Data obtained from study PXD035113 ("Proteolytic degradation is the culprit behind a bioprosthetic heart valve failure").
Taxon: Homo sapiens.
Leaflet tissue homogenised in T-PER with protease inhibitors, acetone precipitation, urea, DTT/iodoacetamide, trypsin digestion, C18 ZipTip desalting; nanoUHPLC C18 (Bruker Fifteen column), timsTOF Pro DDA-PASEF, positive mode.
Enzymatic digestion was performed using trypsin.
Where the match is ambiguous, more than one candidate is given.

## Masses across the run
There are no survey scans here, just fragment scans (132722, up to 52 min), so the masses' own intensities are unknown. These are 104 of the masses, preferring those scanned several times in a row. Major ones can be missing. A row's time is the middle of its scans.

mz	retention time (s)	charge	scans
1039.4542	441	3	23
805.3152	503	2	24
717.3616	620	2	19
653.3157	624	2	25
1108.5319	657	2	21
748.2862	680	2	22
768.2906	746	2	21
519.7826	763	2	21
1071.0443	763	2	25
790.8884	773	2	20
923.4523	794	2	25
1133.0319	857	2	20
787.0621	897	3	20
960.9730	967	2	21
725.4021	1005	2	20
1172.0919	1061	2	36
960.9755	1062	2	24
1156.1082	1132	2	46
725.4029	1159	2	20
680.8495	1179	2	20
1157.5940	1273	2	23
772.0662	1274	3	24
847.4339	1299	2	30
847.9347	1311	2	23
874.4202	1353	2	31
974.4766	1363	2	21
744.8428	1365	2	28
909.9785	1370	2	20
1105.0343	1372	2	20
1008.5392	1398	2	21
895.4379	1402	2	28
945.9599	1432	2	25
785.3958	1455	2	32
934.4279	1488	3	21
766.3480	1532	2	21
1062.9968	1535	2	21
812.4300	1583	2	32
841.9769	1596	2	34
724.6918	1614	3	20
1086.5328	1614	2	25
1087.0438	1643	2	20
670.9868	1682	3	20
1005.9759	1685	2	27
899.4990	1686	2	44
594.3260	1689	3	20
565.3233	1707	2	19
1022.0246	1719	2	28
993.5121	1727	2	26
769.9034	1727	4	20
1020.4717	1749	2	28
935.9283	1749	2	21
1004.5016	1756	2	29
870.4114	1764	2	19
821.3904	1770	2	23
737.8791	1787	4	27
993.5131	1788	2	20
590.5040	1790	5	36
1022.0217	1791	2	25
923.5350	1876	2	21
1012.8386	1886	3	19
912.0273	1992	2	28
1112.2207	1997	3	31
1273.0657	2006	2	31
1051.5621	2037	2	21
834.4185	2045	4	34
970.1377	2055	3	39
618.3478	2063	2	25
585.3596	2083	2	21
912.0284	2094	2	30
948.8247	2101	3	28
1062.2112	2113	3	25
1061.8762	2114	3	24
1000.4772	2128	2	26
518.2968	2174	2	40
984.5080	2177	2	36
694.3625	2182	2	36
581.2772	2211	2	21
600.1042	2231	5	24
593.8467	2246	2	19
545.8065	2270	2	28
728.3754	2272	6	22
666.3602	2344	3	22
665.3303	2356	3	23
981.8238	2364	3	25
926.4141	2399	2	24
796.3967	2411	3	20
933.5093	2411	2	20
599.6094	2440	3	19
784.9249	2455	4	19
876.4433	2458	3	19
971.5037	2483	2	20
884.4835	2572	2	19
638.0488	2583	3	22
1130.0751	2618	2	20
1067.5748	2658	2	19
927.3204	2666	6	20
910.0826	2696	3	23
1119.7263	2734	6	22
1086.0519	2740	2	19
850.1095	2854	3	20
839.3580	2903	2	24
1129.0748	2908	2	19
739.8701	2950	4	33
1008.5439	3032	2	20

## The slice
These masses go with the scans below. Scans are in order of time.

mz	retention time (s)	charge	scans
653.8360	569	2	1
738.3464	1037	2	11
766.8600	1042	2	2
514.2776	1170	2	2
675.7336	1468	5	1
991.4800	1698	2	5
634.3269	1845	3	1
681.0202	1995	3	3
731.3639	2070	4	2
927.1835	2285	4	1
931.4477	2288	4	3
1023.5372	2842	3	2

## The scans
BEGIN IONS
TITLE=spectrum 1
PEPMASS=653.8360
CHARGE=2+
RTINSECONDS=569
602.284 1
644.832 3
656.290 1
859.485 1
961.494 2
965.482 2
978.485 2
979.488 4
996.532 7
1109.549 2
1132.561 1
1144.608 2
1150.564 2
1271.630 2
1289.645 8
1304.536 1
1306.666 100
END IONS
Interpreted peaks: [(859.49, "y8"), (996.53, "y9 +H"), (978.49, "b8"), (1132.56, "b10 +PG"), (979.49, "y9-NH3"), (644.83, "parent-H2O^2"), (1306.67, "parent")]
Top candidate: YFHTSVSRPGR - fairly high, 90%

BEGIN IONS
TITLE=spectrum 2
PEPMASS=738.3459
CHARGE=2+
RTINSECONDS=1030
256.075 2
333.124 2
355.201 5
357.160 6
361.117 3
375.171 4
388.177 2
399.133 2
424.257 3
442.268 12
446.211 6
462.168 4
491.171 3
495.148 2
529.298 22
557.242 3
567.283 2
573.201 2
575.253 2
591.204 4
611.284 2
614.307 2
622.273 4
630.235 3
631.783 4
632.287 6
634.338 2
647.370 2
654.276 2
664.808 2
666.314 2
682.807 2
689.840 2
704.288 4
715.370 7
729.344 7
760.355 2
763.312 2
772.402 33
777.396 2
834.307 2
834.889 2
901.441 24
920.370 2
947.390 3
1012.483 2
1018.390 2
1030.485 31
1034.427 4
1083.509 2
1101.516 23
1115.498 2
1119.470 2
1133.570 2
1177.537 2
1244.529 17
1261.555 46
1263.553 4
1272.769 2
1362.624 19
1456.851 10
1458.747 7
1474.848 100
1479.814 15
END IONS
Interpreted peaks: [(442.27, "y4"), (529.30, "y5 +S"), (715.37, "y6 +W"), (772.40, "y7 +G"), (901.44, "y8 +E"), (1030.49, "y9 +E"), (1101.52, "y10 +A"), (1261.56, "y11 +C[Carbamidomethyl]"), (1362.62, "y12 +T"), (375.17, "b3 +ITC[Carbamidomethyl]"), (446.21, "b4 +A"), (575.25, "b5 +E"), (704.29, "b6 +E"), (947.39, "b8 +GW"), (1034.43, "b9 +S"), (424.26, "y4-H2O"), (1012.48, "y9-H2O"), (1083.51, "y10-H2O"), (1244.53, "y11-NH3"), (622.27, "y11-H2O^2"), (357.16, "b3-H2O"), (557.24, "b5-H2O"), (729.34, "parent-H2O^2"), (333.12, "int(TC[Carbamidomethyl]A)"), (361.12, "int(C[Carbamidomethyl]AE)"), (462.17, "int(TC[Carbamidomethyl]AE)")]
Top candidate: ITC[Carbamidomethyl]AEEGWSPTPK - high, 99%

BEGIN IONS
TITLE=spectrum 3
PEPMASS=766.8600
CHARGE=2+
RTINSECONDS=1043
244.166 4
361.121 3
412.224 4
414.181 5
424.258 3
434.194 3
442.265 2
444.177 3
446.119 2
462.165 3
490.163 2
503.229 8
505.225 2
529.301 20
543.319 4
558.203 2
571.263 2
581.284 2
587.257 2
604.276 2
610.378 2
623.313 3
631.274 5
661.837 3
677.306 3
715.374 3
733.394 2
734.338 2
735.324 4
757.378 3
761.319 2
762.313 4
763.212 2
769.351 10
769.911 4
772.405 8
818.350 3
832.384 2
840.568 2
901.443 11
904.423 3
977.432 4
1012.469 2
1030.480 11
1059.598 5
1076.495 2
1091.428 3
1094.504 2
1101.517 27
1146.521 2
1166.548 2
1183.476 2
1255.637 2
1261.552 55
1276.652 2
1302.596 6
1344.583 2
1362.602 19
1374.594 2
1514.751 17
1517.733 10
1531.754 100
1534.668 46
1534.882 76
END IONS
Compared with scan 2, the neutral mass is about 57.03 Da heavier. Recurring here: that scan's y5, y6, y7, y8, y9, y10, y11 and y12. Shifted by that mass: scan 2's b4 to 503.23, b6 to 761.32.
Interpreted peaks: [(244.17, "y2 +PK"), (442.27, "y4 +PT"), (529.30, "y5 +S"), (715.37, "y6 +W"), (772.41, "y7 +G"), (901.44, "y8 +E"), (1030.48, "y9 +E"), (1101.52, "y10 +A"), (1261.55, "y11 +C[Carbamidomethyl]"), (631.27, "y11^2"), (1362.60, "y12 +T"), (503.23, "b4"), (761.32, "b6 +EE"), (818.35, "b7 +G"), (1091.43, "b9 +WS"), (424.26, "y4-H2O"), (1012.47, "y9-H2O"), (1344.58, "y12-H2O"), (414.18, "b3-H2O"), (361.12, "int(C[Carbamidomethyl]AE)"), (462.17, "int(TC[Carbamidomethyl]AE)"), (490.16, "int(C[Carbamidomethyl]AEE)")]
Top candidate: [Carbamidomethyl]-ITC[Carbamidomethyl]AEEGWSPTPK - fairly high, 85%

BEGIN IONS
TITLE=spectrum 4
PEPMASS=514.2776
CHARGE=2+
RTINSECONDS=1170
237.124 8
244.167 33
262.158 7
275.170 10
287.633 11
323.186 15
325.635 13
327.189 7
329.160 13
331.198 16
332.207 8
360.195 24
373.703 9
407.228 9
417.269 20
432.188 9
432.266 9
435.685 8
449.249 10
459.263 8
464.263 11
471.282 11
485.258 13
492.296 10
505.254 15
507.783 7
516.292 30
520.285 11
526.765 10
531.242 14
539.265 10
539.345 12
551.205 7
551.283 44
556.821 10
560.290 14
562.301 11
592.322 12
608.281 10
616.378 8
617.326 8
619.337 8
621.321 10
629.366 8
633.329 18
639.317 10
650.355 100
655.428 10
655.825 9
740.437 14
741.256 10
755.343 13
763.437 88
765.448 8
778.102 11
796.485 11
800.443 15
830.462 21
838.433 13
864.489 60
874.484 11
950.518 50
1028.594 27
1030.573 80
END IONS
Interpreted peaks: [(244.17, "y2 +PK"), (407.23, "y3 +Y"), (551.28, "y5 +SG"), (650.36, "y6 +V"), (763.44, "y7 +L"), (864.49, "y8 +T"), (621.32, "b6"), (633.33, "y6-NH3"), (373.70, "y7-NH3^2"), (360.20, "b3-H2O"), (459.26, "b4-H2O"), (237.12, "a2")]
Top candidate: YTLVSGYPK - high, 99%

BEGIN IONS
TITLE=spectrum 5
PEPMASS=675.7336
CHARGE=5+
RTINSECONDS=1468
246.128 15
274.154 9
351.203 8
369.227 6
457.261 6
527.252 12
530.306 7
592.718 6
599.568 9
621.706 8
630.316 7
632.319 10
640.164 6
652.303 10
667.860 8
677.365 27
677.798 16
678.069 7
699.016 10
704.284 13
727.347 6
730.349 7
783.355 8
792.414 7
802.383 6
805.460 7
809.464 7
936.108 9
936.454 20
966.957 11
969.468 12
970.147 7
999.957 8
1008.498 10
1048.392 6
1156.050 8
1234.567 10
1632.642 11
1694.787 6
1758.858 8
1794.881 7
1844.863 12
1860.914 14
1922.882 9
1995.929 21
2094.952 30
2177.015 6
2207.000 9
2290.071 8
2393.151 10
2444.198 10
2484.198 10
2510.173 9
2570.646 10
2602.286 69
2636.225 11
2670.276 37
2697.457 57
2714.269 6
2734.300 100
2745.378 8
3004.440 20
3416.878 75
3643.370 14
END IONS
Interpreted peaks: [(530.31, "y5"), (677.37, "y6 +F"), (802.38, "y13^2"), (1995.93, "y17"), (2094.95, "y18 +V"), (2393.15, "y21 +GKI"), (2636.23, "y23 +EN"), (3004.44, "y27"), (1844.86, "y16-CH4SO"), (632.32, "b12-NH3^2"), (246.13, "a2")]
Top candidate: C[Carbamidomethyl]LPVTAPENGKIVSSAM[Oxidation]EPDREYHFGQAVR - fairly high, 90%

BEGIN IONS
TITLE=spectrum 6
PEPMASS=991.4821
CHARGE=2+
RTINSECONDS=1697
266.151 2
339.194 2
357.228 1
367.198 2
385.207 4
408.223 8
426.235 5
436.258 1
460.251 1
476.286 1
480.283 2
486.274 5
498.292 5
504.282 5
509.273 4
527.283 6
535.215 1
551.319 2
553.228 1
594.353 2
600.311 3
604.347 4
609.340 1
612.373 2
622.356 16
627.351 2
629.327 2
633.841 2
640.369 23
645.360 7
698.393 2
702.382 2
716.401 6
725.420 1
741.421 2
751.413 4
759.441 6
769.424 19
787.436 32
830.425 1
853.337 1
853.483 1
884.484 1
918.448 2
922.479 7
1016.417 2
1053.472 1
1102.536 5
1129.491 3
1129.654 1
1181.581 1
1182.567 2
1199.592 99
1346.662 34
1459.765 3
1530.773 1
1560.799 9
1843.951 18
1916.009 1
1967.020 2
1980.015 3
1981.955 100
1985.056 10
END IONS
Interpreted peaks: [(609.34, "y5"), (853.48, "y7 +PF"), (633.84, "y10^2 +HYL"), (1530.77, "y12 +TY"), (553.23, "b5"), (853.34, "b7 +YH"), (1016.42, "b8 +Y"), (1129.49, "b9 +L"), (535.22, "b5-H2O"), (1981.96, "parent")]
Top candidate: [Glu->pyro-Glu]-EPQDTYHYLPFSLPHR - low, 40%

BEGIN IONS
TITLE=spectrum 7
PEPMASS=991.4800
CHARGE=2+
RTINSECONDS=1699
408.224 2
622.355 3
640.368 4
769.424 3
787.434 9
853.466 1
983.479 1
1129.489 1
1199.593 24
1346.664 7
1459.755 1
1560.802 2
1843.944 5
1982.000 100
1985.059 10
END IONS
Interpreted peaks: [(853.47, "y7"), (1129.49, "b9")]
Top candidate: [Glu->pyro-Glu]-EPQDTYHYLPFSLPHR - very low, 30%

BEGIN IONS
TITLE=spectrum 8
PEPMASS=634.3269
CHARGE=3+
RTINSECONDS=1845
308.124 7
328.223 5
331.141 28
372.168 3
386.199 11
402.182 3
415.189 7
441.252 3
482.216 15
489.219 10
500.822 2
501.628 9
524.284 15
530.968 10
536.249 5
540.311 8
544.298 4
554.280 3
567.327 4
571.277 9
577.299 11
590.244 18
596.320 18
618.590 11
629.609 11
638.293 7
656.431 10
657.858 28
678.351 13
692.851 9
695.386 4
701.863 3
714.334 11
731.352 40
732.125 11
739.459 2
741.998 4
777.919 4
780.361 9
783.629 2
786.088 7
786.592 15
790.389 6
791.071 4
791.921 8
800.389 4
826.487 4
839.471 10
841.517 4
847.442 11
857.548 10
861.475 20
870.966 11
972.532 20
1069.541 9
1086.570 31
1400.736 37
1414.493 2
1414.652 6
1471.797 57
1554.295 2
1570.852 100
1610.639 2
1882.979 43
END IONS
Interpreted peaks: [(731.35, "y6"), (972.53, "y8 +LK"), (1086.57, "y9 +N"), (1400.74, "y12 +SNL"), (1471.80, "y13 +A"), (1570.85, "y14 +V"), (524.28, "y14^3"), (870.97, "y16^2 +GL"), (331.14, "b3 +C[Carbamidomethyl]GL"), (714.33, "y6-NH3"), (1069.54, "y9-NH3"), (577.30, "b11-NH3^2")]
Top candidate: C[Carbamidomethyl]GLVASNLNLKPGEC[Carbamidomethyl]LR - medium, 75%

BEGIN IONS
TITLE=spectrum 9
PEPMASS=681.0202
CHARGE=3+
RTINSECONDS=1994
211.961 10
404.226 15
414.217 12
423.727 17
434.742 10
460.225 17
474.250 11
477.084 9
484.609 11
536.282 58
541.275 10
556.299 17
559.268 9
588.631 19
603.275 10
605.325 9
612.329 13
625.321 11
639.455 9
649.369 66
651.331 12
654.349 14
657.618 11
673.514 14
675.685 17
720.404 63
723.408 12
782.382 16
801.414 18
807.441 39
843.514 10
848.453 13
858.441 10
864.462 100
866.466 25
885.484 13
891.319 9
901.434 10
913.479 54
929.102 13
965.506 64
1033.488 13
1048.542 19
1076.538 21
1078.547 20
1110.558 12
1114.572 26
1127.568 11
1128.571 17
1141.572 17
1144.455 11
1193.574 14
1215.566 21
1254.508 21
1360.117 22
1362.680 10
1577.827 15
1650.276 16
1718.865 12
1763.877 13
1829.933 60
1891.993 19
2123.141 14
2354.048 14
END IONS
Interpreted peaks: [(536.28, "y4"), (649.37, "y5 +L"), (720.40, "y6 +A"), (807.44, "y7 +S"), (404.23, "y7^2"), (864.46, "y8 +G"), (965.51, "y9 +T"), (1128.57, "y10 +Y"), (913.48, "b9"), (1076.54, "b10 +Y"), (423.73, "y8-H2O^2"), (474.25, "y9-H2O^2"), (1110.56, "y10-H2O"), (612.33, "y11-H2O^2"), (1763.88, "y17-H2O"), (1891.99, "y18-H2O"), (782.38, "b8-H2O"), (885.48, "a9")]
Top candidate: MKPLDGSALYTGSALDFVR - fairly high, 90%

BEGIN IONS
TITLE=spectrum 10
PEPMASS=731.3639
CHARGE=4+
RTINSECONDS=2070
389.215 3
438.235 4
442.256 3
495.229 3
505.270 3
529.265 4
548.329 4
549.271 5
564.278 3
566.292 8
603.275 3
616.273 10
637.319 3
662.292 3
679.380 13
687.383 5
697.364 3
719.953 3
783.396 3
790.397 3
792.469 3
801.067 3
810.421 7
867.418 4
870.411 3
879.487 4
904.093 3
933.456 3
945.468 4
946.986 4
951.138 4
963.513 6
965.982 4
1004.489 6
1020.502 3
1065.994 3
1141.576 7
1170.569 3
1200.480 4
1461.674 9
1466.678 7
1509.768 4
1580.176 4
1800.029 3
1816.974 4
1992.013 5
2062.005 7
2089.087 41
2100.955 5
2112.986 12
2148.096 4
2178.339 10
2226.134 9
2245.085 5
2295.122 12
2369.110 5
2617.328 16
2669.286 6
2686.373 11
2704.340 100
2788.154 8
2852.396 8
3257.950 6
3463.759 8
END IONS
Interpreted peaks: [(438.24, "y4"), (566.29, "y5 +Q"), (679.38, "y6 +L"), (792.47, "y7 +L"), (879.49, "y8 +S"), (810.42, "y15^2"), (946.99, "y17^2 +C[Carbamidomethyl]L"), (1992.01, "y18 +V"), (2089.09, "y19 +P"), (2226.13, "y20 +H"), (2617.33, "y23 +DYI"), (2704.34, "y24 +S"), (951.14, "y25^3 +F"), (1065.99, "b19^2"), (549.27, "y5-NH3"), (2686.37, "y24-H2O"), (2112.99, "b19-H2O"), (1170.57, "b21-NH3^2")]
Top candidate: AFSDYIHPVC[Carbamidomethyl]LPDRETAASLLQAGYK - high, 99%

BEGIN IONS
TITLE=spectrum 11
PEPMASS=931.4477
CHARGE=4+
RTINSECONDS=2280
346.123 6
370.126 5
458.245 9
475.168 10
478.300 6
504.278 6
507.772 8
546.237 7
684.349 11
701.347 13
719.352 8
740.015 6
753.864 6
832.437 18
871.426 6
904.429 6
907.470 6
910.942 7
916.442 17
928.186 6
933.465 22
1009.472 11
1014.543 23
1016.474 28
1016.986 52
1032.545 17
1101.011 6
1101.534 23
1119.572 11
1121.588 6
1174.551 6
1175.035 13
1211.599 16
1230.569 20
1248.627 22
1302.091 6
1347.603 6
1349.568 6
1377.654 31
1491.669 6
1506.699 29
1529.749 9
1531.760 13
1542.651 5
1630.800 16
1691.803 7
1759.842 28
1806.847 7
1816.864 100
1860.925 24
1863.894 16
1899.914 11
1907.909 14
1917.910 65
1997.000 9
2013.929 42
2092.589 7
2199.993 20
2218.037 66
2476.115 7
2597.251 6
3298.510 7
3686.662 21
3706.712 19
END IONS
Interpreted peaks: [(907.47, "y8"), (1529.75, "y13"), (1630.80, "y14 +T"), (719.35, "b6"), (832.44, "b7 +L"), (933.47, "b8 +T"), (1032.55, "b9 +V"), (1119.57, "b10 +S"), (1248.63, "b11 +E"), (1377.65, "b12 +E"), (1506.70, "b13 +E"), (753.86, "b13^2"), (1806.85, "b15 +WN"), (1907.91, "b16 +T"), (871.43, "y15-NH3^2"), (1899.91, "y17-NH3"), (2013.93, "y18-NH3"), (2199.99, "y19-NH3"), (701.35, "b6-H2O"), (458.25, "b8-H2O^2"), (1014.54, "b9-H2O"), (507.77, "b9-H2O^2"), (346.12, "int(SEE)"), (475.17, "int(SEEE)")]
Top candidate: YFAHSILTVSEEEWNTGQTYTC[Carbamidomethyl]VVAHEALPNR - fairly high, 90%

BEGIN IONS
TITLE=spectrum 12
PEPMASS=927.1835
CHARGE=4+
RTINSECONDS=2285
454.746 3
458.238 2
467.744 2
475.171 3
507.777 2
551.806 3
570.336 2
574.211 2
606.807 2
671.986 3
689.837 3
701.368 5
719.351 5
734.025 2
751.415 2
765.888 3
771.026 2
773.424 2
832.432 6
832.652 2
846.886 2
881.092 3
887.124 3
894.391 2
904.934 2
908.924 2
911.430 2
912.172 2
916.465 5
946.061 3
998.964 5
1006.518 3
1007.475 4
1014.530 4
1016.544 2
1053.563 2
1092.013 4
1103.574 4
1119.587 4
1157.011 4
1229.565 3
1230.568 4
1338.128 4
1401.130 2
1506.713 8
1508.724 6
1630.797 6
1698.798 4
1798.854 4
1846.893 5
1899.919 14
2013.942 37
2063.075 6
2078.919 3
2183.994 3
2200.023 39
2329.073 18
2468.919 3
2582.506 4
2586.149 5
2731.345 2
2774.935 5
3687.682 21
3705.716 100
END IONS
Interpreted peaks: [(570.34, "y5"), (1630.80, "y14"), (1798.85, "y16 +GQ[Ammonia-loss]"), (1899.92, "y17 +T"), (2013.94, "y18 +N"), (1007.48, "y18^2"), (671.99, "y18^3"), (2200.02, "y19 +W"), (2329.07, "y20 +E"), (1229.57, "y21^2 +E"), (719.35, "b6"), (832.43, "b7 +L"), (1119.59, "b10 +TVS"), (1506.71, "b13 +EEE"), (998.96, "y18-NH3^2"), (1092.01, "y19-NH3^2"), (458.24, "b8-H2O^2"), (1014.53, "b9-H2O"), (507.78, "b9-H2O^2"), (3705.72, "parent"), (574.21, "int(EEEW)")]
Top candidate: YFAHSILTVSEEEWNTGQ[Ammonia-loss]TYTC[Carbamidomethyl]VVAHEALPNR - very low, 35%

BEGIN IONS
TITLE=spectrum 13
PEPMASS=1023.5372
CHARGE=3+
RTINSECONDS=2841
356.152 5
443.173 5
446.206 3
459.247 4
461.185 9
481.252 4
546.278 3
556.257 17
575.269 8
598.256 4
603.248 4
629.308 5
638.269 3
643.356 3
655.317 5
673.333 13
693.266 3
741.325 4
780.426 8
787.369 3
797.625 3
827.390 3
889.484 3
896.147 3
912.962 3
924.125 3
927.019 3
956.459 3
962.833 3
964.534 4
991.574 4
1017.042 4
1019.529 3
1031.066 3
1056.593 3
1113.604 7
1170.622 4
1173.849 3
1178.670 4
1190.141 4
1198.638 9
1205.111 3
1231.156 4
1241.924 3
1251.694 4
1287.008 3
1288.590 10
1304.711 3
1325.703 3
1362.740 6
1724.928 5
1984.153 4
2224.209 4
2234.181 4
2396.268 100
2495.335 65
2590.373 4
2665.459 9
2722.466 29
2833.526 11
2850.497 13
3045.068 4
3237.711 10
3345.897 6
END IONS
Interpreted peaks: [(643.36, "y6"), (780.43, "y7 +H"), (964.53, "y9 +AL"), (1178.67, "y11 +TI"), (2396.27, "y23"), (1198.64, "y23^2"), (2495.34, "y24 +V"), (1304.71, "y25^2 +L"), (2665.46, "y26 +G"), (2722.47, "y27 +G"), (2850.50, "y28 +Q"), (461.19, "b5"), (673.33, "b7 +LV"), (1288.59, "b13"), (1190.14, "y23-NH3^2"), (2590.37, "y25-H2O"), (2833.53, "y28-NH3"), (443.17, "b5-H2O"), (556.26, "b6-H2O"), (655.32, "b7-H2O"), (1205.11, "b24-NH3^2"), (459.25, "int(ALHH)")]
Top candidate: SMQGGLVGNDETVALTAFVTIALHHGLAVF - fairly high, 90%

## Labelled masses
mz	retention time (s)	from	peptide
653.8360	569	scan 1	YFHTSVSRPGR
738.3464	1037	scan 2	ITC[Carbamidomethyl]AEEGWSPTPK
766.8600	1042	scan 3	[Carbamidomethyl]-ITC[Carbamidomethyl]AEEGWSPTPK
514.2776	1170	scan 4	YTLVSGYPK
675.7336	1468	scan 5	C[Carbamidomethyl]LPVTAPENGKIVSSAM[Oxidation]EPDREYHFGQAVR
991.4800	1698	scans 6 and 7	[Glu->pyro-Glu]-EPQDTYHYLPFSLPHR (only a guess)
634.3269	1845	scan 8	C[Carbamidomethyl]GLVASNLNLKPGEC[Carbamidomethyl]LR (uncertain)
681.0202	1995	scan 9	MKPLDGSALYTGSALDFVR
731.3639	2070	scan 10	AFSDYIHPVC[Carbamidomethyl]LPDRETAASLLQAGYK
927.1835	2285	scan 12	YFAHSILTVSEEEWNTGQ[Ammonia-loss]TYTC[Carbamidomethyl]VVAHEALPNR (only a guess)
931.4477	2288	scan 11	YFAHSILTVSEEEWNTGQTYTC[Carbamidomethyl]VVAHEALPNR
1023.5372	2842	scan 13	SMQGGLVGNDETVALTAFVTIALHHGLAVF